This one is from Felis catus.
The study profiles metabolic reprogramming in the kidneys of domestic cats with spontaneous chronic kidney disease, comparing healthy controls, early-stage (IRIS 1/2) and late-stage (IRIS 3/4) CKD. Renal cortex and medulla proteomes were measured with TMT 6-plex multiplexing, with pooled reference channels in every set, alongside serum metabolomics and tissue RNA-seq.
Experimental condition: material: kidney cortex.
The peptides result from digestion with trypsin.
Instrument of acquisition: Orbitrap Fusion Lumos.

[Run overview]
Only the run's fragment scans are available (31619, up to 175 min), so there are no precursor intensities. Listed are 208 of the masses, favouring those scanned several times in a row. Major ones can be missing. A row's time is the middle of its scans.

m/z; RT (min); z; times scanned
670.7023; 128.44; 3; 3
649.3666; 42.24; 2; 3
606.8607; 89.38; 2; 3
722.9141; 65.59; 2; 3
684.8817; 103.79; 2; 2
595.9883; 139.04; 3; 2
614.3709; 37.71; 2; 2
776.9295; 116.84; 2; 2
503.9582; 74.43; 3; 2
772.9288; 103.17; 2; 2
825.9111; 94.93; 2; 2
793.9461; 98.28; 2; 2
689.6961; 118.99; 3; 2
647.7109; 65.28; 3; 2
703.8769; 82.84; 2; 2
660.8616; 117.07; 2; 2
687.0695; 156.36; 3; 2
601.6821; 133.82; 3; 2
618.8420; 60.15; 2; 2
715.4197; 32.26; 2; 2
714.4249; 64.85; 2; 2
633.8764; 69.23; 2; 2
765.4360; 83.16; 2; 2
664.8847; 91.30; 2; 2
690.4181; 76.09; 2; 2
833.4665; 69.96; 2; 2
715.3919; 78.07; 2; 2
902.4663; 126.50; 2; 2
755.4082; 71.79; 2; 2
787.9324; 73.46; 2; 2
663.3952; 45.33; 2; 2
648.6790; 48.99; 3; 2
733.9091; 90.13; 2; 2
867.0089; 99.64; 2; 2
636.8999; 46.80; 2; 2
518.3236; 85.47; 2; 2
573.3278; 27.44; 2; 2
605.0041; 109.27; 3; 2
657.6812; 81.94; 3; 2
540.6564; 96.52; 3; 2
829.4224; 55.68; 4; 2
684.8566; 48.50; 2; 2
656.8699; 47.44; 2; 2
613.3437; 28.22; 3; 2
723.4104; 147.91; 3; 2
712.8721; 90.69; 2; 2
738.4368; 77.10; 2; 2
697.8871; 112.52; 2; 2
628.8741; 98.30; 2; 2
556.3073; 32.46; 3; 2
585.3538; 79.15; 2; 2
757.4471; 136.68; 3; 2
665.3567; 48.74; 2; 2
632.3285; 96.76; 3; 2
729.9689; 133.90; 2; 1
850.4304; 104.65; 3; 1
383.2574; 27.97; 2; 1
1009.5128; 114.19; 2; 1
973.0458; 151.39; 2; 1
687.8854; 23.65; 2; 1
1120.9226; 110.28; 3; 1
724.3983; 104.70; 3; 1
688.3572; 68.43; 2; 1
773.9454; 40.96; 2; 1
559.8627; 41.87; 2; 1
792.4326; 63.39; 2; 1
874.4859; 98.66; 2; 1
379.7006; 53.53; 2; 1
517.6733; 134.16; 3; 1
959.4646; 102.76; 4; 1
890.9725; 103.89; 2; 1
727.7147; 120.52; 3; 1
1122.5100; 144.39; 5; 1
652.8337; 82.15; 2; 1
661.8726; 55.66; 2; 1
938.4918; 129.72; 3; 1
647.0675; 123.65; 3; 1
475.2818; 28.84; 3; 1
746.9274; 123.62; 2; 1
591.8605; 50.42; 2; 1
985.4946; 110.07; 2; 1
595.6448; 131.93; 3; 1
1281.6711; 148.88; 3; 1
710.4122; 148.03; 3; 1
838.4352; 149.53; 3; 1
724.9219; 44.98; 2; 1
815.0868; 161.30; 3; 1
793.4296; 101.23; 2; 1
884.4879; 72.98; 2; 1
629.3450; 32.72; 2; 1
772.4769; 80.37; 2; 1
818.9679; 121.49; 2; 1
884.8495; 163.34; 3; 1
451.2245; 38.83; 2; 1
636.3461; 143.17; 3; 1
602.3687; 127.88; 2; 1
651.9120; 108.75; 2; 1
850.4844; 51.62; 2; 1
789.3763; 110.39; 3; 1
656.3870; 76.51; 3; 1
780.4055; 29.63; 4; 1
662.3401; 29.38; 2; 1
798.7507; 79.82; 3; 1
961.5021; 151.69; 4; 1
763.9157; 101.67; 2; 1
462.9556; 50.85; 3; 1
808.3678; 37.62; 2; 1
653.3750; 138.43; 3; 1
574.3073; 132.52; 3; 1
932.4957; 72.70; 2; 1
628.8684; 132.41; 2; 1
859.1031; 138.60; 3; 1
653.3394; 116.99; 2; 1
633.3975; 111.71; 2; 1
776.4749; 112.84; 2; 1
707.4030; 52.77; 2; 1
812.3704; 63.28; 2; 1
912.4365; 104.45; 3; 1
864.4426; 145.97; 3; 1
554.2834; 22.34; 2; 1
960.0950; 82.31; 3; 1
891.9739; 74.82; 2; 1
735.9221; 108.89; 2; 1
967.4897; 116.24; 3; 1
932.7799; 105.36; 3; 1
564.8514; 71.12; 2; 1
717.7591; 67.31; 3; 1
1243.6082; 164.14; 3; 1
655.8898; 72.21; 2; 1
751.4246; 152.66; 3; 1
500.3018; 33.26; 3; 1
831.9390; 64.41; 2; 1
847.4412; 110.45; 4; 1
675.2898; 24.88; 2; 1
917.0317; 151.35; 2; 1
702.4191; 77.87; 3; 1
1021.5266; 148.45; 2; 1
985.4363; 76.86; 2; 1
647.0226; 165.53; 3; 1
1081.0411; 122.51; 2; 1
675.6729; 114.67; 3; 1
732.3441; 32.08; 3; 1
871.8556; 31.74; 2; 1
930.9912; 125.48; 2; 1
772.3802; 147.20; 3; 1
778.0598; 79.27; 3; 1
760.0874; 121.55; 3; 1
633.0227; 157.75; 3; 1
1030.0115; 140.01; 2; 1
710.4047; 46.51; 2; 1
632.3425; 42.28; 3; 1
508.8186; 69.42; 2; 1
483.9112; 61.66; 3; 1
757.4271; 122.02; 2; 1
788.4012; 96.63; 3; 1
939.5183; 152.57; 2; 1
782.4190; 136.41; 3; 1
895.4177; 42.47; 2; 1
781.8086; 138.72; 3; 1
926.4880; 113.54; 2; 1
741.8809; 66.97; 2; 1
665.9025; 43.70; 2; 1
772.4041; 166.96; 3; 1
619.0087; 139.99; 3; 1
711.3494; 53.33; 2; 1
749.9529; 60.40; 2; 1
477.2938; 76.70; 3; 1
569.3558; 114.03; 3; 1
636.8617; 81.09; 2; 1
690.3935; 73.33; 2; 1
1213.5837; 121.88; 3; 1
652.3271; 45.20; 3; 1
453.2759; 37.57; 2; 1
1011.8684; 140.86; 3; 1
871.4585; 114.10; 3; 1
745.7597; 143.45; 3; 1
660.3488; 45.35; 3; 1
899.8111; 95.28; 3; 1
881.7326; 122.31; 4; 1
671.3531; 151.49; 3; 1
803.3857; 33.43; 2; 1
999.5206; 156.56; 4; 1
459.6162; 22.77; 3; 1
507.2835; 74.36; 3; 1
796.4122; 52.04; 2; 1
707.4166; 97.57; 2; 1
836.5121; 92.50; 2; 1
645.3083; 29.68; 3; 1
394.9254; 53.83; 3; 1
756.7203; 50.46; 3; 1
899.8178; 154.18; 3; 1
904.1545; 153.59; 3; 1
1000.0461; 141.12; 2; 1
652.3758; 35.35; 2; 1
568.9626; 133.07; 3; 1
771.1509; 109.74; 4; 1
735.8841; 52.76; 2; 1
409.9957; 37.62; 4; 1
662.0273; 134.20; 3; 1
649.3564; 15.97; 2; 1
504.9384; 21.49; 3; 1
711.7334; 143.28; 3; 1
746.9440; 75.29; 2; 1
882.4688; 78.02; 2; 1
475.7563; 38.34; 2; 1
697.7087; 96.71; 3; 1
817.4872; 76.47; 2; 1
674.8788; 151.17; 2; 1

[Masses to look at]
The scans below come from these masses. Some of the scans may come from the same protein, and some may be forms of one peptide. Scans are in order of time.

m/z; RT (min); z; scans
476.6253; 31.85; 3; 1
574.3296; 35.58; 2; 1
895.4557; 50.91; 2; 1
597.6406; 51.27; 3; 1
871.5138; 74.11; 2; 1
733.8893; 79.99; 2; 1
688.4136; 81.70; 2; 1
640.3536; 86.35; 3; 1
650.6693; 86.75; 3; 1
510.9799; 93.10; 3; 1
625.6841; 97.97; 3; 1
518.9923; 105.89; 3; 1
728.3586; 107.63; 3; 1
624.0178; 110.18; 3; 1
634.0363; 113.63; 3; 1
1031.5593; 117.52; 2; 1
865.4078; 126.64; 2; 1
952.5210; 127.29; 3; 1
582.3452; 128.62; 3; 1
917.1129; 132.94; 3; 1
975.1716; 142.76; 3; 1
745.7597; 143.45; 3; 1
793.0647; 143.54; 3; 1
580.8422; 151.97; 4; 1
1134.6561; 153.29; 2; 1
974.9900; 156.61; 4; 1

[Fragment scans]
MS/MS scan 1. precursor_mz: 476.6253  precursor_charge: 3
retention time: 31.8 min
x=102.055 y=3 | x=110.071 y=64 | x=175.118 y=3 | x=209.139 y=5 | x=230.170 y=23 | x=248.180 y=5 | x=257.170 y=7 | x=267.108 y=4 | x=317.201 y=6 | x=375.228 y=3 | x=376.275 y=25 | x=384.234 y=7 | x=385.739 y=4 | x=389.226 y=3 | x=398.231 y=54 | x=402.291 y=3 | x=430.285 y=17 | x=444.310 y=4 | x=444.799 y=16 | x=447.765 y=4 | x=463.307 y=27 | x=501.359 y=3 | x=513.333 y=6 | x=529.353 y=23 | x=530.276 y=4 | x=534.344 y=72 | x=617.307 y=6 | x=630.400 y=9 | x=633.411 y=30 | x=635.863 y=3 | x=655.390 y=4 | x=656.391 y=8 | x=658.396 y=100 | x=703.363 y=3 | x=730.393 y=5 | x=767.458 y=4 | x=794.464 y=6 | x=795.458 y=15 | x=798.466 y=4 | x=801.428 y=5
Sequence: [TMT6plex]-SIVEHVASK[TMT6plex]
Est. probability: 99%
Protein: Phosphoserine phosphatase (PSPH, A0ABI7XMX9)
Matched peaks: [(102.055, "Imm-E"), (110.071, "Imm-H"), (230.170, "tag ion"), (267.108, "EH internal"), (317.201, "b1"), (376.275, "y1"), (385.739, "y5^2+"), (389.226, "b5-18^2+"), (398.231, "b5^2+"), (402.291, "a2"), (430.285, "b2"), (447.765, "b6^2+"), (463.307, "y2"), (501.359, "a3"), (529.353, "b3"), (534.344, "y3"), (630.400, "a4"), (633.411, "y4"), (658.396, "b4"), (767.458, "a5"), (795.458, "b5")]

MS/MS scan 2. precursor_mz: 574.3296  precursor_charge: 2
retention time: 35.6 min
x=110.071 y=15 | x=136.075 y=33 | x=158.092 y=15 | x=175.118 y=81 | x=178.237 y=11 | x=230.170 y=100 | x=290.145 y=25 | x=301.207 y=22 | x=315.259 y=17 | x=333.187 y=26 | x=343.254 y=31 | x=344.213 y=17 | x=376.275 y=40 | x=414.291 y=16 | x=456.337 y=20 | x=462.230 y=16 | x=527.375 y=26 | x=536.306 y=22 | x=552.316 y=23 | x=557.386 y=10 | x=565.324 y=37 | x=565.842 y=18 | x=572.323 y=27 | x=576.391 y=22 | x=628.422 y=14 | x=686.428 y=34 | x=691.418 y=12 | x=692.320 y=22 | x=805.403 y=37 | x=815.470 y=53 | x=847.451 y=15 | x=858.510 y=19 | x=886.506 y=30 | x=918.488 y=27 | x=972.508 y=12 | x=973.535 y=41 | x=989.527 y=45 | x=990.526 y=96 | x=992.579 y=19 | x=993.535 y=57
Sequence: [TMT6plex]-LITEEASR
Est. probability: 95%
Protein: Isocitrate dehydrogenase [NAD] subunit, mitochondrial (IDH3A, A0ABI7Z4Z4)
Matched peaks: [(158.092, "y1-17"), (175.118, "y1"), (230.170, "tag ion"), (315.259, "a1"), (333.187, "y3"), (343.254, "b1"), (456.337, "b2"), (462.230, "y4"), (557.386, "b3"), (565.324, "p-18^2+"), (686.428, "b4"), (692.320, "y6"), (805.403, "y7"), (815.470, "b5"), (858.510, "a6"), (886.506, "b6"), (973.535, "b7")]

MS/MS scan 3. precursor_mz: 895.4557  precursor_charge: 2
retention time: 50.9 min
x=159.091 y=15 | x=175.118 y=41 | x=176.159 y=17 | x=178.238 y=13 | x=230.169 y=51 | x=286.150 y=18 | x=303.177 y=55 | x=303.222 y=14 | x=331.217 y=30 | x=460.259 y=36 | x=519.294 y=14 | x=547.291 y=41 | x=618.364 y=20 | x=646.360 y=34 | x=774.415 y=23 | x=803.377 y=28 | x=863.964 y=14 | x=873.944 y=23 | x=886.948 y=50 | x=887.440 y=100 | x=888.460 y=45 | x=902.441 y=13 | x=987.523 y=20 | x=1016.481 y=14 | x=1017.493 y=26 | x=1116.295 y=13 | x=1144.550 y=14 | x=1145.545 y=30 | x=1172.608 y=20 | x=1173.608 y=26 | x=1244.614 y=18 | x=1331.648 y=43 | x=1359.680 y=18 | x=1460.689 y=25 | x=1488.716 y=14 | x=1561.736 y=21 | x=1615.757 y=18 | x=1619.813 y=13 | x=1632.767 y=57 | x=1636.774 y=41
Sequence: [TMT6plex]-TESVQNVGQWEQR
Est. probability: 99%
Protein: 11-beta-hydroxysteroid dehydrogenase type 2 (HSD11B2, A0ABI7W842)
Matched peaks: [(159.091, "Imm-W"), (175.118, "y1"), (230.169, "tag ion"), (286.150, "y2-17"), (303.177, "y2"), (303.222, "a1"), (331.217, "b1"), (460.259, "b2"), (519.294, "a3"), (547.291, "b3"), (618.364, "a4"), (646.360, "b4"), (774.415, "b5"), (803.377, "y6"), (888.460, "b6"), (902.441, "y7"), (987.523, "b7"), (1016.481, "y8"), (1144.550, "y9"), (1172.608, "b9"), (1173.608, "b9 M+1")]

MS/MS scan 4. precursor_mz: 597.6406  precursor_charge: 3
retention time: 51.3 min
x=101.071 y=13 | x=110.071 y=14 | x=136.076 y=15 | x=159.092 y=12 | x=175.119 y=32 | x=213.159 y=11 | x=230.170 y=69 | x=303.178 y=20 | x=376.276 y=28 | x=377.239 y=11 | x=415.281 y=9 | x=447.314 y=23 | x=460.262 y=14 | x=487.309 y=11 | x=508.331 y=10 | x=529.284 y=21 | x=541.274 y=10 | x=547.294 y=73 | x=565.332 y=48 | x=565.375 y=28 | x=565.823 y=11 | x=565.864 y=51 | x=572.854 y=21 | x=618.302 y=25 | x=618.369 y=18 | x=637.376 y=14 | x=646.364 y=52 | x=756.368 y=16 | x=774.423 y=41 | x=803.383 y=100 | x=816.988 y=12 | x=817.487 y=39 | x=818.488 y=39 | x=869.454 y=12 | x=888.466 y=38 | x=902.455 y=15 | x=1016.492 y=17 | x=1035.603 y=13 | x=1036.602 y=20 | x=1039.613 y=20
Sequence: [TMT6plex]-TESVQNVGQWEQR picked at isotope +1
Est. probability: 99%
Protein: 11-beta-hydroxysteroid dehydrogenase type 2 (HSD11B2, A0ABI7W842)
Matched peaks: [(101.071, "Imm-Q"), (159.092, "Imm-W"), (175.119, "y1"), (230.170, "tag ion"), (303.178, "y2"), (460.262, "b2"), (529.284, "b3-18"), (547.294, "b3"), (618.302, "y4"), (618.369, "a4"), (646.364, "b4"), (774.423, "b5"), (803.383, "y6"), (888.466, "b6"), (902.455, "y7"), (1016.492, "y8")]

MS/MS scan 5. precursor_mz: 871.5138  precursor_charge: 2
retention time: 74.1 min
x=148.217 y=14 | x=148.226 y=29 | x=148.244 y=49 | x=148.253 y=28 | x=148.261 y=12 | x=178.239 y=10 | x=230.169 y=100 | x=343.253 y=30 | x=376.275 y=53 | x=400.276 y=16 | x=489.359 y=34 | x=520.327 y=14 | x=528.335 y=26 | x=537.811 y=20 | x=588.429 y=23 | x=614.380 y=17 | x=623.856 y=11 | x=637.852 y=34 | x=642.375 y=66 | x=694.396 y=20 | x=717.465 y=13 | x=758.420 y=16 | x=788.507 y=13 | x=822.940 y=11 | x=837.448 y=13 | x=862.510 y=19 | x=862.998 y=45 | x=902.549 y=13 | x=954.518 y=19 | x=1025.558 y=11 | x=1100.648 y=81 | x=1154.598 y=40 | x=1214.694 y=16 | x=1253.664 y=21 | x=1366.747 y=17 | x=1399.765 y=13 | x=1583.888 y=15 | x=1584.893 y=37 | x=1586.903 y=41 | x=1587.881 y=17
Sequence: [TMT6plex]-LGQNPTNAEVLK[TMT6plex]
Est. probability: 99%
Protein: EF-hand domain-containing protein (MYL6B, A0ABI7ZUK0)
Matched peaks: [(230.169, "tag ion"), (343.253, "b1"), (376.275, "y1"), (400.276, "b2"), (489.359, "y2"), (528.335, "b3"), (588.429, "y3"), (614.380, "a4"), (642.375, "b4"), (717.465, "y4"), (788.507, "y5"), (862.510, "p-18^2+"), (862.998, "p-17^2+"), (902.549, "y6"), (954.518, "b7"), (1025.558, "b8"), (1100.648, "y8"), (1154.598, "b9"), (1214.694, "y9"), (1253.664, "b10"), (1366.747, "b11"), (1399.765, "y11")]

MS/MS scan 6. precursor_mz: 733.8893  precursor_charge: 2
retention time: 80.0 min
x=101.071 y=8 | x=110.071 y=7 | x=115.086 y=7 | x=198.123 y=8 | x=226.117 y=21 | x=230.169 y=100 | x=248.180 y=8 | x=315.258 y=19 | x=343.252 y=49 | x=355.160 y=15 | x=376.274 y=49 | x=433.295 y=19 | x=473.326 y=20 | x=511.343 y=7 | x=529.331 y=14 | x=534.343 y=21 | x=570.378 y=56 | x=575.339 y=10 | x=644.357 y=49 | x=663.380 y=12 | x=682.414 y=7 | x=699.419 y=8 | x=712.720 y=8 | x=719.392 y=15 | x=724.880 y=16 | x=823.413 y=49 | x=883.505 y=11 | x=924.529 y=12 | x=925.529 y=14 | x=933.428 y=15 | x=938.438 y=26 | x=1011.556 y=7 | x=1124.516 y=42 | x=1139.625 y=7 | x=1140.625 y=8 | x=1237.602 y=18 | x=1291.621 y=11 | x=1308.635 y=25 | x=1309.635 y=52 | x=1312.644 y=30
Sequence: [TMT6plex]-LWDC[Carbamidomethyl]ETGK[TMT6plex]
Est. probability: 99%
Protein: Eukaryotic translation initiation factor 3 subunit I (EIF3I, A0ABI8ALP4)
Matched peaks: [(230.169, "tag ion"), (315.258, "a1"), (343.252, "b1"), (376.274, "y1"), (433.295, "y2"), (529.331, "b2"), (534.343, "y3"), (644.357, "b3"), (663.380, "y4"), (724.880, "p-18^2+"), (823.413, "y5"), (933.428, "b5"), (938.438, "y6"), (1124.516, "y7")]
Probable second peptide in the scan: [TMT6plex]-M[Oxidation]VVSGLDGAQAPQEPPK[TMT6plex], 3+, precursor 733.40. Ions: y2 473.326, y3 570.378, b3 575.339, y4 699.419, b5 719.392, y6 924.529

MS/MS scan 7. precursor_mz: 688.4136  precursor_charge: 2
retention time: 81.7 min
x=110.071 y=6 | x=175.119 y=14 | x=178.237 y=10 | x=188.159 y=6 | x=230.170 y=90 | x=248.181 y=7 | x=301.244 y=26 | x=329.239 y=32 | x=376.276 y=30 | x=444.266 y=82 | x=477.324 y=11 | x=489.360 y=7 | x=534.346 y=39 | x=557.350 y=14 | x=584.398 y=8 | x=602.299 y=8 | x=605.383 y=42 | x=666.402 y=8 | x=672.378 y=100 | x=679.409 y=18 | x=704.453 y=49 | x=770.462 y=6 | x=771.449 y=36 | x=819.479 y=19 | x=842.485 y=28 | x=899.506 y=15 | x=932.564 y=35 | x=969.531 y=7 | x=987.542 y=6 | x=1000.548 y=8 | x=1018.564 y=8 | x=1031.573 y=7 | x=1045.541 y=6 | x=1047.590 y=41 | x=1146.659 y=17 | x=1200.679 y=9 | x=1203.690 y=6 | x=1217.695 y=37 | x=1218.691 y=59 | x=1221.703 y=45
Sequence: [TMT6plex]-VDLDVAGTK[TMT6plex]
Est. probability: 99%
Protein: Amine oxidase (AOC1, A0ABI7XRB1)
Matched peaks: [(230.170, "tag ion"), (301.244, "a1"), (329.239, "b1"), (376.276, "y1"), (444.266, "b2"), (477.324, "y2"), (534.346, "y3"), (557.350, "b3"), (605.383, "y4"), (672.378, "b4"), (679.409, "p-18^2+"), (704.453, "y5"), (771.449, "b5"), (819.479, "y6"), (842.485, "b6"), (899.506, "b7"), (932.564, "y7"), (1000.548, "b8"), (1047.590, "y8")]

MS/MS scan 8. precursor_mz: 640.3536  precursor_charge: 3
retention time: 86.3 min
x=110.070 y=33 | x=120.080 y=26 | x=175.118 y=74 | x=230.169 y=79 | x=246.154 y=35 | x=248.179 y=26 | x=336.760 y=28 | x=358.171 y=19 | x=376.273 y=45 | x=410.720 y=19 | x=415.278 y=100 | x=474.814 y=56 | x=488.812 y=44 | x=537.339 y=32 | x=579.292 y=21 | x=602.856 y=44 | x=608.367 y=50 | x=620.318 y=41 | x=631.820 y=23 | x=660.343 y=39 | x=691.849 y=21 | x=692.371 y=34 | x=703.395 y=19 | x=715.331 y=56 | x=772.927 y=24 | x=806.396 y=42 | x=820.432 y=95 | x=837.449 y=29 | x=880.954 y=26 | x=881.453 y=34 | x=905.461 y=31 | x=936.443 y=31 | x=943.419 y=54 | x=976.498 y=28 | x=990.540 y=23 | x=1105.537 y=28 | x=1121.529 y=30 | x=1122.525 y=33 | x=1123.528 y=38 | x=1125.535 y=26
Sequence: [TMT6plex]-K[TMT6plex]IEFPMPNEEAR
Est. probability: 99%
Protein: AAA+ ATPase domain-containing protein (PSMC3, A0ABI7Z9A9)
Matched peaks: [(120.080, "Imm-F"), (175.118, "y1"), (230.169, "tag ion"), (246.154, "y2"), (358.171, "y6^2+"), (415.278, "b3^2+"), (488.812, "b4^2+"), (537.339, "b5^2+"), (602.856, "b6^2+"), (715.331, "y6"), (772.927, "b9^2+"), (837.449, "b10^2+"), (943.419, "y8")]

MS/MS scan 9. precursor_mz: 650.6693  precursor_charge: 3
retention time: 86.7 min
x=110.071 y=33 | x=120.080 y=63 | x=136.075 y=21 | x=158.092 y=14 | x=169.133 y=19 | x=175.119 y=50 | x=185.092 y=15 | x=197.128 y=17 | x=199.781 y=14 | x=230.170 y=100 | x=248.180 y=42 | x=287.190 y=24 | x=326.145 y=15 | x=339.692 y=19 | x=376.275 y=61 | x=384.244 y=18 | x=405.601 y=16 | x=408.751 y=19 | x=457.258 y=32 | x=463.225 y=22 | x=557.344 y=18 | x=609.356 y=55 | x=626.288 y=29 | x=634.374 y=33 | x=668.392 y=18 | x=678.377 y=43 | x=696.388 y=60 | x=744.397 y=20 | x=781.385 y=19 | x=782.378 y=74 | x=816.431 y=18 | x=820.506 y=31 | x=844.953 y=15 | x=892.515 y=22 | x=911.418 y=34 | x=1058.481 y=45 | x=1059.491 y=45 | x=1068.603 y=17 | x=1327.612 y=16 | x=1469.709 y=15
Sequence: [TMT6plex]-GPPQSPVFEGVYSNSR
Est. probability: 99%
Protein: Sm domain-containing protein (ATXN2L, A0ABI7Z3K6)
Matched peaks: [(120.080, "Imm-F"), (136.075, "Imm-Y"), (158.092, "y1-17"), (169.133, "PV-28 internal"), (175.119, "y1"), (185.092, "SP internal"), (197.128, "PV internal"), (230.170, "tag ion"), (287.190, "b1"), (384.244, "b2"), (463.225, "y4"), (609.356, "b4"), (626.288, "y5"), (668.392, "a5"), (678.377, "b5-18"), (696.388, "b5"), (782.378, "y7"), (892.515, "b7"), (911.418, "y8"), (1058.481, "y9"), (1059.491, "y9 M+1"), (1469.709, "y13")]

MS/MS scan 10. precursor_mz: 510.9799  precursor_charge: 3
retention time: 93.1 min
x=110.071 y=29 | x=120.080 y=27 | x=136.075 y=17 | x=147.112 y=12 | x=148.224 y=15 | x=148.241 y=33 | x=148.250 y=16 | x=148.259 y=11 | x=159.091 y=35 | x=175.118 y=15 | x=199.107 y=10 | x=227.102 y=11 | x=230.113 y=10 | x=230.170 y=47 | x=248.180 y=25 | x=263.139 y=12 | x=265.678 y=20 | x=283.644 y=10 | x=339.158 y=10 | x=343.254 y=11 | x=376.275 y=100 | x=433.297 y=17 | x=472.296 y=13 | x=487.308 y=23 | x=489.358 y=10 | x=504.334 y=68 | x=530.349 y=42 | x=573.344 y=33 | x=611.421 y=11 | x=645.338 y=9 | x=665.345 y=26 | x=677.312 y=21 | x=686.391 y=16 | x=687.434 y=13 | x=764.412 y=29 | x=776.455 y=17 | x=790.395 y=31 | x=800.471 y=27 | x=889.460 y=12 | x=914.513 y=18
Sequence: [TMT6plex]-ELTLNNLQK[TMT6plex]
Est. probability: 90%
Protein: CAP-Gly domain-containing protein (CLIP1, A0ABI8AHE6)
Matched peaks: [(230.170, "tag ion"), (376.275, "y1"), (472.296, "b2"), (487.308, "y2-17"), (504.334, "y2"), (573.344, "b3"), (800.471, "b5"), (914.513, "b6")]

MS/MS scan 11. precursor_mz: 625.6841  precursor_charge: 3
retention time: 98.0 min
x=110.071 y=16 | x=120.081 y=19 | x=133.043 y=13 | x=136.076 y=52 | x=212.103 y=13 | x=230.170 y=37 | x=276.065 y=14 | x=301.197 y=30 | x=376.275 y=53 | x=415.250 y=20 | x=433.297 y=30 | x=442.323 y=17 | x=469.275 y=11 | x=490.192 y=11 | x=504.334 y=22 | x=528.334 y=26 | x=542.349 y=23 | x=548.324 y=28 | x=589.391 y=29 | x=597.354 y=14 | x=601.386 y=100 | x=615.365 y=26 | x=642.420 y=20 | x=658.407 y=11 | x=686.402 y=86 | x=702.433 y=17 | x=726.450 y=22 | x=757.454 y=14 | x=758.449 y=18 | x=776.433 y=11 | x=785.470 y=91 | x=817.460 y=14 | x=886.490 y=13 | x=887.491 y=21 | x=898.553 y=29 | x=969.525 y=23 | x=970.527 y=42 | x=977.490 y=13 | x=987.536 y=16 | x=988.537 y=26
Sequence: [TMT6plex]-ANISAVIC[Carbamidomethyl]DTPQK[TMT6plex]
Est. probability: 99%
Protein: Long-chain-fatty-acid--CoA ligase (ACSL5, A0ABI7W132)
Matched peaks: [(133.043, "Imm-C(cam)"), (230.170, "tag ion"), (276.065, "C[Carbamidomethyl]D internal"), (301.197, "y3^2+"), (376.275, "y1"), (415.250, "b2"), (490.192, "IC[Carbamidomethyl]DT internal"), (504.334, "y2"), (528.334, "b3"), (597.354, "b4-18"), (601.386, "y3"), (615.365, "b4"), (658.407, "a5"), (686.402, "b5"), (702.433, "y4"), (785.470, "b6"), (817.460, "y5"), (898.553, "b7"), (977.490, "y6")]

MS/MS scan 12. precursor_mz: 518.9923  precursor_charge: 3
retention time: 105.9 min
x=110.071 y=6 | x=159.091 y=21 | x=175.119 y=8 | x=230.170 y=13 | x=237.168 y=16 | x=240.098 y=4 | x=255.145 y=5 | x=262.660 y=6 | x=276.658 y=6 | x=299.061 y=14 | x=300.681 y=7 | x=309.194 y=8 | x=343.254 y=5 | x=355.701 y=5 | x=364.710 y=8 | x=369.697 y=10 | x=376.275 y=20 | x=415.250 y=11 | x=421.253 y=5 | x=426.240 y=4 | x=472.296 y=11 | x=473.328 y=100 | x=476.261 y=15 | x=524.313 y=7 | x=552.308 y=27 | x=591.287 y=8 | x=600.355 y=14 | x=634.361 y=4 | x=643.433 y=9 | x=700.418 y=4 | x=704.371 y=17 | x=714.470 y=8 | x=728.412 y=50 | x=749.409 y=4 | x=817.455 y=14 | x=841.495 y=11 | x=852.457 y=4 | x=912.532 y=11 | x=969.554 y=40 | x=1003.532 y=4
Sequence: [TMT6plex]-LEQQLAGIPK[TMT6plex]
Est. probability: 99%
Protein: ATP binding cassette subfamily D member 1 (ABCD1, A0ABI7VXG5)
Matched peaks: [(230.170, "tag ion"), (237.168, "y2^2+"), (343.254, "b1"), (376.275, "y1"), (472.296, "b2"), (473.328, "y2"), (600.355, "b3"), (643.433, "y4"), (700.418, "a4"), (714.470, "y5"), (728.412, "b4"), (841.495, "b5"), (912.532, "b6"), (969.554, "b7")]

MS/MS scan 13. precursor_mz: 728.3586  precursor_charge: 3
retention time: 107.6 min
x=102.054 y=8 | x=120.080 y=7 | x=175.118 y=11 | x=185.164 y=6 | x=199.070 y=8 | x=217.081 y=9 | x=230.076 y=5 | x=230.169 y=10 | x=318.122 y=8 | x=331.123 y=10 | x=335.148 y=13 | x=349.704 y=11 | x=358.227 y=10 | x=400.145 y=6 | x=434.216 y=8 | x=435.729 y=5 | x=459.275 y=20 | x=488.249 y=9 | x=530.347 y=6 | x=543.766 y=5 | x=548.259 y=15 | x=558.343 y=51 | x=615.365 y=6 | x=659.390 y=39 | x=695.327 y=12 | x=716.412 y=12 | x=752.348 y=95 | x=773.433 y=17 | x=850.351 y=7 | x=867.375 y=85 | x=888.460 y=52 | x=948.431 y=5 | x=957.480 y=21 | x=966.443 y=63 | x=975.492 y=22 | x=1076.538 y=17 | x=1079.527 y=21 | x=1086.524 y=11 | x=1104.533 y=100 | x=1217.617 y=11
Sequence: [TMT6plex]-QTVTGGDSEIVDGFNVC[Carbamidomethyl]R
Est. probability: 99%
Protein: gamma-butyrobetaine dioxygenase (BBOX1, A0ABI7XT10)
Matched peaks: [(102.054, "Imm-E"), (120.080, "Imm-F"), (175.118, "y1"), (199.070, "SE-18 internal"), (217.081, "SE internal"), (230.076, "GGD internal"), (230.169, "tag ion"), (318.122, "y2-17"), (331.123, "TGGD internal"), (335.148, "y2"), (358.227, "b1"), (434.216, "y3"), (459.275, "b2"), (530.347, "a3"), (548.259, "y4"), (558.343, "b3"), (659.390, "b4"), (695.327, "y5"), (716.412, "b5"), (752.348, "y6"), (773.433, "b6"), (850.351, "y7-17"), (867.375, "y7"), (888.460, "b7"), (948.431, "y8-18"), (957.480, "b8-18"), (966.443, "y8"), (975.492, "b8"), (1076.538, "a9"), (1079.527, "y9"), (1086.524, "b9-18"), (1104.533, "b9"), (1217.617, "b10")]

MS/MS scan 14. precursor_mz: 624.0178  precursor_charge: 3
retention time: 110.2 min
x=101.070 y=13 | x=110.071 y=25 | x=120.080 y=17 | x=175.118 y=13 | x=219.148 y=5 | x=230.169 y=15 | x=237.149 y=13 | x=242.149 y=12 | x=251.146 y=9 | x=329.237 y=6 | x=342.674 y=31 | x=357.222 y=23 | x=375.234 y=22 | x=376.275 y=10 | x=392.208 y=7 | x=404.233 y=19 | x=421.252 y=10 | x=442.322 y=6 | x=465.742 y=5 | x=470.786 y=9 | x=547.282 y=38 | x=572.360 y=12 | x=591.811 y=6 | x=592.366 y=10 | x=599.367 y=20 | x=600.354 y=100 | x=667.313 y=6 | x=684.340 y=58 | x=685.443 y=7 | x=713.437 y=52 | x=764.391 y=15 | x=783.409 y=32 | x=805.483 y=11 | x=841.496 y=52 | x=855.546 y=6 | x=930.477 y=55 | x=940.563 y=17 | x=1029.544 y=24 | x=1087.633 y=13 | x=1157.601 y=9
Sequence: [TMT6plex]-SSPVLQVFVHGDSLR
Est. probability: 99%
Protein: Long-chain-fatty-acid--CoA ligase (ACSL5, A0ABI7W132)
Matched peaks: [(101.070, "Imm-Q"), (110.071, "Imm-H"), (120.080, "Imm-F"), (175.118, "y1"), (230.169, "tag ion"), (242.149, "LQ internal"), (342.674, "y6^2+"), (357.222, "y3-18"), (375.234, "y3"), (392.208, "y7^2+"), (404.233, "b2"), (465.742, "y8^2+"), (547.282, "y5"), (572.360, "a4"), (600.354, "b4"), (667.313, "y6-17"), (684.340, "y6"), (685.443, "a5"), (713.437, "b5"), (783.409, "y7"), (841.496, "b6"), (930.477, "y8"), (940.563, "b7"), (1029.544, "y9"), (1087.633, "b8"), (1157.601, "y10")]

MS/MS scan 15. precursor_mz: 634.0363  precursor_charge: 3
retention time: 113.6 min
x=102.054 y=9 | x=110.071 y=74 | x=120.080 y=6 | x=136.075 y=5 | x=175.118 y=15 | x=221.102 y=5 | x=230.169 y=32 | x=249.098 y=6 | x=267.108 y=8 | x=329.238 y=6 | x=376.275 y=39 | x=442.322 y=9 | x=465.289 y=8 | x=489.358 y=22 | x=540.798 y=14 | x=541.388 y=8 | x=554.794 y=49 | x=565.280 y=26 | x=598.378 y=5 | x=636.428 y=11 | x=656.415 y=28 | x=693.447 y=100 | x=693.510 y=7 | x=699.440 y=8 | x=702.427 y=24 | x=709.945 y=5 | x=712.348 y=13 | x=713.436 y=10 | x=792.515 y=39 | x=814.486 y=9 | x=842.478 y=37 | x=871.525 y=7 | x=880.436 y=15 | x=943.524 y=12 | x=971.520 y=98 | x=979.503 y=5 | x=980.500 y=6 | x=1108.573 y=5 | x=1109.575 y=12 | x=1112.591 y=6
Sequence: [TMT6plex]-VLVDGEEHVGFLK[TMT6plex]
Est. probability: 99%
Protein: Endoplasmic reticulum membrane protein complex subunit 7 (EMC7, A0ABI7YUI8)
Matched peaks: [(102.054, "Imm-E"), (110.071, "Imm-H"), (120.080, "Imm-F"), (230.169, "tag ion"), (249.098, "EH-18 internal"), (267.108, "EH internal"), (329.238, "b1"), (376.275, "y1"), (442.322, "b2"), (465.289, "y6^2+"), (489.358, "y2"), (541.388, "b3"), (554.794, "b8^2+"), (636.428, "y3"), (656.415, "b4"), (693.447, "y4"), (713.436, "b5"), (792.515, "y5"), (814.486, "a6"), (842.478, "b6"), (943.524, "a7"), (971.520, "b7"), (1108.573, "b8")]

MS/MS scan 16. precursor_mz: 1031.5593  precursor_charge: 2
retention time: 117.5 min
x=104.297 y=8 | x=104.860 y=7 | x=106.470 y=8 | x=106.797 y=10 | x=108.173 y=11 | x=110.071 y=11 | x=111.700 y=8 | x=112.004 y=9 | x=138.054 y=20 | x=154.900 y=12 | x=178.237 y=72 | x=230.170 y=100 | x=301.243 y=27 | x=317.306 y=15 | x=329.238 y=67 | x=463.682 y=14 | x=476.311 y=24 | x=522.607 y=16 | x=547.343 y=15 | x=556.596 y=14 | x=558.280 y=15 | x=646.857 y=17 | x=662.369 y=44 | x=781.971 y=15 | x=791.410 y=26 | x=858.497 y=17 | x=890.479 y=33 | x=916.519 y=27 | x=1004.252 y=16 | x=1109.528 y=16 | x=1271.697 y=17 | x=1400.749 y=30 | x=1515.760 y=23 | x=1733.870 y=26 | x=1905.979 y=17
Sequence: [TMT6plex]-VFADEVQQQAQLSTIR
Est. probability: 90%
Protein: Eukaryotic translation initiation factor 3 subunit L (EIF3L, A0ABI8A5A2)
Matched peaks: [(230.170, "tag ion"), (301.243, "a1"), (329.238, "b1"), (476.311, "b2"), (547.343, "b3"), (662.369, "b4"), (791.410, "b5"), (890.479, "b6"), (916.519, "y8"), (1271.697, "y11"), (1400.749, "y12"), (1515.760, "y13"), (1733.870, "y15")]

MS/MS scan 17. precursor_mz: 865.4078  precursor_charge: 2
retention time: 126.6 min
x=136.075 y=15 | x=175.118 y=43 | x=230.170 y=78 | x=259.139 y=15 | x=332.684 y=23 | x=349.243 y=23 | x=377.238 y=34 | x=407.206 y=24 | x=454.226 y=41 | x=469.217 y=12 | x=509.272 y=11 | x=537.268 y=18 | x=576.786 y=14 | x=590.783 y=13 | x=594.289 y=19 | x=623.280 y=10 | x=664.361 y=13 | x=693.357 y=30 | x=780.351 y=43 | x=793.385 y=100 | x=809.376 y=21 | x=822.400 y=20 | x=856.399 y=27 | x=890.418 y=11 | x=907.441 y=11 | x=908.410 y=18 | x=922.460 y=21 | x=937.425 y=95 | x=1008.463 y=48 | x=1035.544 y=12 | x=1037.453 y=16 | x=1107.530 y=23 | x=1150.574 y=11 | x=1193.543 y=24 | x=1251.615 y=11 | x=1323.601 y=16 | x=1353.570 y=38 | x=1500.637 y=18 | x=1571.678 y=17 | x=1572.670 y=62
Sequence: [TMT6plex]-FC[Carbamidomethyl]GVEDAVSEMTR
Est. probability: 99%
Protein: Phosphoserine phosphatase (PSPH, A0ABI7XMX9)
Matched peaks: [(175.118, "y1"), (230.170, "tag ion"), (259.139, "y2-17"), (349.243, "a1"), (377.238, "b1"), (407.206, "y3"), (509.272, "a2"), (537.268, "b2"), (594.289, "b3"), (623.280, "y5"), (693.357, "b4"), (793.385, "y7"), (822.400, "b5"), (856.399, "p-18^2+"), (908.410, "y8"), (937.425, "b6"), (1008.463, "b7"), (1037.453, "y9"), (1107.530, "b8"), (1193.543, "y11"), (1323.601, "b10"), (1353.570, "y12")]

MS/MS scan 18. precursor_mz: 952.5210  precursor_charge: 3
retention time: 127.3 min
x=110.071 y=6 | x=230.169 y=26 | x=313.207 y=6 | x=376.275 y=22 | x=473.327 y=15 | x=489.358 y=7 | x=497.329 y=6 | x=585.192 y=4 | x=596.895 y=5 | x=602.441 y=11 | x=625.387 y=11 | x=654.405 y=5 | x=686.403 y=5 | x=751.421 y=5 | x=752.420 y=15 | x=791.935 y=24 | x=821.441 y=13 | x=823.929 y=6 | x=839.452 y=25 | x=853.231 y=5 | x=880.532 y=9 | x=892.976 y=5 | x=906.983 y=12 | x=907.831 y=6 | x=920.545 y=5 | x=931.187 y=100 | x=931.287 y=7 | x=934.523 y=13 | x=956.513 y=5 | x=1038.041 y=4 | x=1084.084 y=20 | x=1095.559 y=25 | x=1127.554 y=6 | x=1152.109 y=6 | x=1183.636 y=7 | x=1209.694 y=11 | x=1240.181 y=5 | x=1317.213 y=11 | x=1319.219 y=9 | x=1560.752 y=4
Sequence: [TMT6plex]-M[Oxidation]LAQPLK[TMT6plex]DC[Carbamidomethyl]DTEVYDIIK[TMT6plex]
Est. probability: 99%
Protein: Serine hydroxymethyltransferase (SHMT1, A0ABI7XTY9)
Matched peaks: [(230.169, "tag ion"), (376.275, "y1"), (489.358, "y2"), (497.329, "b3-64"), (602.441, "y3"), (625.387, "b4-64"), (686.403, "b8^2+"), (823.929, "b10^2+"), (880.532, "y5"), (931.187, "p-64^3+"), (1084.084, "y14^2+"), (1127.554, "b15^2+"), (1183.636, "y16^2+"), (1209.694, "y8"), (1240.181, "y17^2+")]

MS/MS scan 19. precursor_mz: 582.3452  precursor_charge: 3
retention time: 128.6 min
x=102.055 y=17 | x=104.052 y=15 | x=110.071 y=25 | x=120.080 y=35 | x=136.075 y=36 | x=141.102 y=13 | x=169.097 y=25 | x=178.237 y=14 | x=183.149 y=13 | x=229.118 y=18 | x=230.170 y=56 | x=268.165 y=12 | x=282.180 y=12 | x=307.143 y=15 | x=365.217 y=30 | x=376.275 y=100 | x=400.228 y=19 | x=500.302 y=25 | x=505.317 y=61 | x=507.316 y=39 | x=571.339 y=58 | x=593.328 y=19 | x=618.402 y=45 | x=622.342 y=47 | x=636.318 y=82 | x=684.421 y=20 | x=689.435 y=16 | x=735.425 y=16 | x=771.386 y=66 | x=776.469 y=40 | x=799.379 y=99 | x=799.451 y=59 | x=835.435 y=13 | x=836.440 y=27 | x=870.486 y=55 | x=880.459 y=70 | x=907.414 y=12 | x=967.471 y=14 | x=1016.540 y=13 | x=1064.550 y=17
Sequence: [TMT6plex]-AQAALDAVSALEK[TMT6plex]
Est. probability: 99%
Protein: Huntingtin interacting protein 1 related (HIP1R, A0ABI7YNX3)
Matched peaks: [(102.055, "Imm-E"), (230.170, "tag ion"), (376.275, "y1"), (500.302, "b3"), (505.317, "y2"), (571.339, "b4"), (618.402, "y3"), (684.421, "b5"), (689.435, "y4"), (776.469, "y5"), (799.451, "b6"), (870.486, "b7")]

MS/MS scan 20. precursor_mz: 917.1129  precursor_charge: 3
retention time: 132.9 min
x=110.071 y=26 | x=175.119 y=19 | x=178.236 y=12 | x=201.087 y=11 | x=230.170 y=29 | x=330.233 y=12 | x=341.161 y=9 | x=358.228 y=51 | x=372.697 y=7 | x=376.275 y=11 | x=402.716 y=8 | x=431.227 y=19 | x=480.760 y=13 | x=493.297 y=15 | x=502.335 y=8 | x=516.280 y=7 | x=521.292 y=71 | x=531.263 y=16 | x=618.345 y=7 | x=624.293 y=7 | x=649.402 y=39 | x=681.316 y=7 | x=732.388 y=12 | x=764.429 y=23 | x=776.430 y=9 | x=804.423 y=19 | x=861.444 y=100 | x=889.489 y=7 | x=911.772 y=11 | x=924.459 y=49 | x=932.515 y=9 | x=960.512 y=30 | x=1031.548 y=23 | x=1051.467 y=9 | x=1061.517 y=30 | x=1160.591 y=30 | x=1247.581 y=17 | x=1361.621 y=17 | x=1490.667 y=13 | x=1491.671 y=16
Sequence: [TMT6plex]-QYPWGVAEVENGEHC[Carbamidomethyl]DFTILR
Est. probability: 99%
Protein: Septin (SEPTIN7, A0ABI7WKN7)
Matched peaks: [(110.071, "Imm-H"), (175.119, "y1"), (201.087, "AE internal"), (230.170, "tag ion"), (330.233, "a1"), (341.161, "PWG internal"), (358.228, "b1"), (493.297, "a2"), (502.335, "y4"), (521.292, "b2"), (531.263, "y8^2+"), (618.345, "b3"), (624.293, "y10^2+"), (649.402, "y5"), (681.316, "y11^2+"), (764.429, "y6"), (776.430, "a4"), (804.423, "b4"), (861.444, "b5"), (924.459, "y7"), (932.515, "a6"), (960.512, "b6"), (1031.548, "b7"), (1061.517, "y8"), (1160.591, "b8"), (1247.581, "y10"), (1361.621, "y11"), (1490.667, "y12"), (1491.671, "y12 M+1")]

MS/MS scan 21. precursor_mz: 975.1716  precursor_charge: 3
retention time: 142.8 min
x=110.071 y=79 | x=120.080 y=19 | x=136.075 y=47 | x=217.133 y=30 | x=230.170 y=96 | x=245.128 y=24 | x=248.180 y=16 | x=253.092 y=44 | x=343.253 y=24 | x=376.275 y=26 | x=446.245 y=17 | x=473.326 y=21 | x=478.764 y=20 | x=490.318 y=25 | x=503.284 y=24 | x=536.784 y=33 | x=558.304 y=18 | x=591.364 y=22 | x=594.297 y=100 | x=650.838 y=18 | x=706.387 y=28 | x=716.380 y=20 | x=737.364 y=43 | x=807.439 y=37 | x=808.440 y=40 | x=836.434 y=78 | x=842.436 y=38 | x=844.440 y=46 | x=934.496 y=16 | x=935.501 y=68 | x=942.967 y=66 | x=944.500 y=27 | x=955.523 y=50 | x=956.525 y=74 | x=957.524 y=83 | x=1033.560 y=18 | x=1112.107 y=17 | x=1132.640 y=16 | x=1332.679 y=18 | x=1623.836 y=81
Sequence: [TMT6plex]-TDGSFVVHDIPSGSYVVEVISPAYR
Est. probability: 90%
Protein: Endoplasmic reticulum membrane protein complex subunit 7 (EMC7, A0ABI7YUI8)
Matched peaks: [(110.071, "Imm-H"), (120.080, "Imm-F"), (136.075, "Imm-Y"), (230.170, "tag ion"), (245.128, "y4-17^2+"), (253.092, "HD internal"), (446.245, "b2"), (536.784, "b8^2+"), (558.304, "y10-17^2+"), (594.297, "b9^2+"), (650.838, "b10^2+"), (706.387, "y6"), (737.364, "b5"), (808.440, "a6"), (836.434, "b6"), (934.496, "y8"), (935.501, "b7"), (1033.560, "y9"), (1132.640, "y10"), (1623.836, "y15")]

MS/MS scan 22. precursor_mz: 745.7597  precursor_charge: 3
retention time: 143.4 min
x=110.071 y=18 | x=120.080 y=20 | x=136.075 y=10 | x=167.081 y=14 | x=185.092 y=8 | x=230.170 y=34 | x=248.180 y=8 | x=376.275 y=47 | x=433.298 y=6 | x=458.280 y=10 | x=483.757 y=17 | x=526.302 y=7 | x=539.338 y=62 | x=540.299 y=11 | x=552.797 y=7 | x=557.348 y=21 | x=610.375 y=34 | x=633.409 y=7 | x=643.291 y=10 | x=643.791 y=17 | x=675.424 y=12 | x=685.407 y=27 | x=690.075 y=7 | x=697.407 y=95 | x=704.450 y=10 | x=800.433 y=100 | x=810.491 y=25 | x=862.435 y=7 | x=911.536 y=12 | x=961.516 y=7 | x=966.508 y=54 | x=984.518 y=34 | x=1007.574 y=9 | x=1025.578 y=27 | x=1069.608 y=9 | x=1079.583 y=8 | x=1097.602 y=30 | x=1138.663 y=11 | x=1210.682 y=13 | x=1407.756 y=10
Sequence: [TMT6plex]-DLVQDPSLLGGTISAYK[TMT6plex]
Est. probability: 99%
Protein: MoaB/Mog domain-containing protein (GPHN, A0ABI8A6I7)
Matched peaks: [(136.075, "Imm-Y"), (167.081, "PS-18 internal"), (185.092, "PS internal"), (230.170, "tag ion"), (376.275, "y1"), (458.280, "b2"), (539.338, "y2"), (557.348, "b3"), (610.375, "y3"), (685.407, "b4"), (697.407, "y4"), (800.433, "b5"), (810.491, "y5"), (911.536, "y6"), (966.508, "b7-18"), (984.518, "b7"), (1007.574, "y8-18"), (1025.578, "y8"), (1069.608, "a8"), (1079.583, "b8-18"), (1097.602, "b8"), (1138.663, "y9"), (1210.682, "b9"), (1407.756, "b12-18")]

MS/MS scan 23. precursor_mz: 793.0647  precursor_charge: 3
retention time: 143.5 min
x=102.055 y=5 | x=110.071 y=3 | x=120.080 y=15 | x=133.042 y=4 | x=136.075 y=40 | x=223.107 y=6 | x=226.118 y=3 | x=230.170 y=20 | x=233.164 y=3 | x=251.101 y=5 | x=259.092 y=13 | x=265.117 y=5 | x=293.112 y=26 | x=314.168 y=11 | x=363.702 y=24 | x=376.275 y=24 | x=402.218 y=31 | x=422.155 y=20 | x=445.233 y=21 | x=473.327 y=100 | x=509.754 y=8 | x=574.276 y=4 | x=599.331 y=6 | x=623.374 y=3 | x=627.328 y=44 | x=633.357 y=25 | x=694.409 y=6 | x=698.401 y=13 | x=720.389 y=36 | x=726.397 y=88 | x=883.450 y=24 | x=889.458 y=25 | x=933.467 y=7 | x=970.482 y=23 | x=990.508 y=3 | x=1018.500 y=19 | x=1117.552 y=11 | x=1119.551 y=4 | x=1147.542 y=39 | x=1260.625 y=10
Sequence: [TMT6plex]-GDPQVYEELFSYSC[Carbamidomethyl]PK[TMT6plex]
Est. probability: 99%
Protein: Eukaryotic translation initiation factor 3 subunit L (EIF3L, A0ABI8A5A2)
Matched peaks: [(102.055, "Imm-E"), (120.080, "Imm-F"), (133.042, "Imm-C(cam)"), (136.075, "Imm-Y"), (223.107, "SY-28 internal"), (226.118, "PQ internal"), (230.170, "tag ion"), (251.101, "SY internal"), (259.092, "EE internal"), (265.117, "YE-28 internal"), (293.112, "YE internal"), (376.275, "y1"), (402.218, "b2"), (422.155, "YEE internal"), (473.327, "y2"), (599.331, "a4"), (627.328, "b4"), (633.357, "y3"), (698.401, "a5"), (720.389, "y4"), (726.397, "b5"), (883.450, "y5"), (889.458, "b6"), (970.482, "y6"), (990.508, "a7"), (1018.500, "b7"), (1117.552, "y7"), (1119.551, "a8"), (1147.542, "b8"), (1260.625, "b9")]

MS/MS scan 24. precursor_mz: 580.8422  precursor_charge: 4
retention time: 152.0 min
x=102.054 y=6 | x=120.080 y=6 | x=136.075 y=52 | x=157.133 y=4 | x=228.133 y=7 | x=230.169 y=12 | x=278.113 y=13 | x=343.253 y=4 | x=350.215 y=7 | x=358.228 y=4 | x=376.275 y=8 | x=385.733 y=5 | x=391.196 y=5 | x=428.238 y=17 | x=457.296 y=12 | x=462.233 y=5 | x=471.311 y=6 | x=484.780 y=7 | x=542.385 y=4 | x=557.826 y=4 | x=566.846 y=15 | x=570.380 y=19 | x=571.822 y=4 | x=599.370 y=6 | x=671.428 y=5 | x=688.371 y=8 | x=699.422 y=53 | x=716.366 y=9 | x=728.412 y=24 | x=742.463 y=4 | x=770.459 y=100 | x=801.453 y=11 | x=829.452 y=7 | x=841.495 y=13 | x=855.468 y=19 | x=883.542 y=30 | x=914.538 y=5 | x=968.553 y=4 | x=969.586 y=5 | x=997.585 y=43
Sequence: [TMT6plex]-QIQELVEAIVLPMNHK[TMT6plex]
Est. probability: 99%
Protein: AAA+ ATPase domain-containing protein (PSMC3, A0ABI7Z9A9)
Matched peaks: [(102.054, "Imm-E"), (230.169, "tag ion"), (358.228, "b1"), (376.275, "y1"), (428.238, "y5^2+"), (471.311, "b2"), (484.780, "y6^2+"), (599.370, "b3"), (728.412, "b4"), (841.495, "b5"), (855.468, "y5"), (968.553, "y6")]

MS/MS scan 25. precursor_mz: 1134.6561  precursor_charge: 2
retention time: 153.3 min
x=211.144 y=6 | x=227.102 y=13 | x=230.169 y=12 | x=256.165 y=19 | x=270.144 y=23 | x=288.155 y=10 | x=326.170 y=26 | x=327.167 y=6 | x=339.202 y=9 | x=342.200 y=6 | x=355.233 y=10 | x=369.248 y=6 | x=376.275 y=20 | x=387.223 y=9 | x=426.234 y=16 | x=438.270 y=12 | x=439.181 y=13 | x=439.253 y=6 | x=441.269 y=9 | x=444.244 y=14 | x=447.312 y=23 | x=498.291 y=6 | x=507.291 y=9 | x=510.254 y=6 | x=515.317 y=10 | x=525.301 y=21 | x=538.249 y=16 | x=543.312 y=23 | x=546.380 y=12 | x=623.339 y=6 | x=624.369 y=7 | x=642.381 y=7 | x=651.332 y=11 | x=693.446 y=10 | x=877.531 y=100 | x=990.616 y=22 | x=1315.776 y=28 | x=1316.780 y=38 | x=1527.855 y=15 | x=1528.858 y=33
Sequence: SSLVGVVVPDPEVLPSFVAK[TMT6plex]
Est. probability: 99%
Protein: Long-chain-fatty-acid--CoA ligase (ACSL5, A0ABI7W132)
Matched peaks: [(211.144, "LP internal"), (227.102, "PE internal"), (230.169, "tag ion"), (256.165, "VGV internal"), (270.144, "b3-18"), (288.155, "b3"), (326.170, "PEV internal"), (342.200, "EVL internal"), (355.233, "VGVV internal"), (369.248, "LVGV internal"), (376.275, "y1"), (387.223, "b4"), (426.234, "b5-18"), (439.181, "PDPE internal"), (439.253, "PEVL internal"), (444.244, "b5"), (447.312, "y2"), (515.317, "a6"), (525.301, "b6-18"), (538.249, "PDPEV internal"), (543.312, "b6"), (546.380, "y3"), (623.339, "PEVLPS internal"), (624.369, "b7-18"), (642.381, "b7"), (651.332, "PDPEVL internal"), (693.446, "y4"), (877.531, "y6"), (990.616, "y7"), (1315.776, "y10"), (1316.780, "y10 M+1"), (1527.855, "y12")]

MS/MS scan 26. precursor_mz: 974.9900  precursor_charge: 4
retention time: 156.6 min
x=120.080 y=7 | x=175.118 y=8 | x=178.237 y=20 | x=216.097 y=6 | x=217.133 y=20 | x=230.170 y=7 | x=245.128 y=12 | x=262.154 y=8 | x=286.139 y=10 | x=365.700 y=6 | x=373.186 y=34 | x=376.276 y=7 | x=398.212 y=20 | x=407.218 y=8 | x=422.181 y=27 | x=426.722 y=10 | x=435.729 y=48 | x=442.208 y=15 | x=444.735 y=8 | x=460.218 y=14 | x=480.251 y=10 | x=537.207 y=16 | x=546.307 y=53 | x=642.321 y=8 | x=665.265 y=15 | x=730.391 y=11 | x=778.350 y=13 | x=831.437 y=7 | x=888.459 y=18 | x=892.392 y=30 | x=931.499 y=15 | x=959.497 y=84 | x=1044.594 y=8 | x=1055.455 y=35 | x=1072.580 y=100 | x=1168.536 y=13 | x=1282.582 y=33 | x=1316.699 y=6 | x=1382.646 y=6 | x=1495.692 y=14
Sequence: [TMT6plex]-TTNPSTGALPFQSLSVADLGDVNVNLYNLQDSC[Carbamidomethyl]R picked at isotope +1
Est. probability: 99%
Protein: Agmatinase (AGMAT, A0ABI7ZF12)
Matched peaks: [(120.080, "Imm-F"), (175.118, "y1"), (216.097, "TN internal"), (217.133, "PF-28 internal"), (230.170, "tag ion"), (245.128, "PF internal"), (286.139, "PST internal"), (373.186, "PFQ internal"), (422.181, "y3"), (460.218, "PFQS internal"), (537.207, "y4"), (546.307, "b3"), (665.265, "y5"), (730.391, "b5"), (778.350, "y6"), (831.437, "b6"), (888.459, "b7"), (892.392, "y7"), (931.499, "a8"), (959.497, "b8"), (1055.455, "y8"), (1072.580, "b9"), (1168.536, "y9"), (1282.582, "y10"), (1316.699, "b11"), (1495.692, "y12")]

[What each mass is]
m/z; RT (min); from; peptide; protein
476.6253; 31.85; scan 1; [TMT6plex]-SIVEHVASK[TMT6plex]; PSPH
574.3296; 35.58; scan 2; [TMT6plex]-LITEEASR; IDH3A
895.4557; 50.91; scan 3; [TMT6plex]-TESVQNVGQWEQR; HSD11B2
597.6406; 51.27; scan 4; [TMT6plex]-TESVQNVGQWEQR picked at isotope +1; HSD11B2
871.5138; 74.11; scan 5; [TMT6plex]-LGQNPTNAEVLK[TMT6plex]; MYL6B
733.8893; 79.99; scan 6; [TMT6plex]-LWDC[Carbamidomethyl]ETGK[TMT6plex]; EIF3I
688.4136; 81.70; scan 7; [TMT6plex]-VDLDVAGTK[TMT6plex]; AOC1
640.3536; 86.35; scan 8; [TMT6plex]-K[TMT6plex]IEFPMPNEEAR; PSMC3
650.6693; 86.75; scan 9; [TMT6plex]-GPPQSPVFEGVYSNSR; ATXN2L
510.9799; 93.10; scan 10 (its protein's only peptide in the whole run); [TMT6plex]-ELTLNNLQK[TMT6plex]; CLIP1 (rests on one peptide)
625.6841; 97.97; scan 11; [TMT6plex]-ANISAVIC[Carbamidomethyl]DTPQK[TMT6plex]; ACSL5
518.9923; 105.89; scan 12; [TMT6plex]-LEQQLAGIPK[TMT6plex]; ABCD1
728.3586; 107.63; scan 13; [TMT6plex]-QTVTGGDSEIVDGFNVC[Carbamidomethyl]R; BBOX1
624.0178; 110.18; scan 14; [TMT6plex]-SSPVLQVFVHGDSLR; ACSL5
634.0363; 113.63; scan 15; [TMT6plex]-VLVDGEEHVGFLK[TMT6plex]; EMC7
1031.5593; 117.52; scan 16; [TMT6plex]-VFADEVQQQAQLSTIR; EIF3L
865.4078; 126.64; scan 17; [TMT6plex]-FC[Carbamidomethyl]GVEDAVSEMTR; PSPH
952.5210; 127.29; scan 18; [TMT6plex]-M[Oxidation]LAQPLK[TMT6plex]DC[Carbamidomethyl]DTEVYDIIK[TMT6plex]; SHMT1
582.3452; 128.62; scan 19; [TMT6plex]-AQAALDAVSALEK[TMT6plex]; HIP1R
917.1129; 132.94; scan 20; [TMT6plex]-QYPWGVAEVENGEHC[Carbamidomethyl]DFTILR; SEPTIN7
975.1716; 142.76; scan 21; [TMT6plex]-TDGSFVVHDIPSGSYVVEVISPAYR; EMC7
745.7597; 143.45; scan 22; [TMT6plex]-DLVQDPSLLGGTISAYK[TMT6plex]; GPHN
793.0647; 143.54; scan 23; [TMT6plex]-GDPQVYEELFSYSC[Carbamidomethyl]PK[TMT6plex]; EIF3L
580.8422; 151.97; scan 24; [TMT6plex]-QIQELVEAIVLPMNHK[TMT6plex]; PSMC3
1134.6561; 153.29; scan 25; SSLVGVVVPDPEVLPSFVAK[TMT6plex]; ACSL5
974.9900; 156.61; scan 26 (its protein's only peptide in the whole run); [TMT6plex]-TTNPSTGALPFQSLSVADLGDVNVNLYNLQDSC[Carbamidomethyl]R picked at isotope +1; AGMAT (rests on one peptide)

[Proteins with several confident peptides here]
- Scans 1 and 17: 2 peptides of Phosphoserine phosphatase (PSPH, A0ABI7XMX9). These scans cover residues 125-137 and 202-210 of its 313 residues.
- Scans 8 and 24: 2 peptides of AAA+ ATPase domain-containing protein (PSMC3, A0ABI7Z9A9). These scans cover residues 194-209 and 351-362 of its 439 residues.
- Scans 11, 14 and 25: 3 peptides of Long-chain-fatty-acid--CoA ligase (ACSL5, A0ABI7W132). These scans cover residues 231-243 and 618-652 of its 736 residues.
- Scans 15 and 21: 2 peptides of Endoplasmic reticulum membrane protein complex subunit 7 (EMC7, A0ABI7YUI8). These scans cover residues 66-103 of its 334 residues.
- Scans 16 and 23: 2 peptides of Eukaryotic translation initiation factor 3 subunit L (EIF3L, A0ABI8A5A2). These scans cover residues 469-484 and 511-526 of its 629 residues.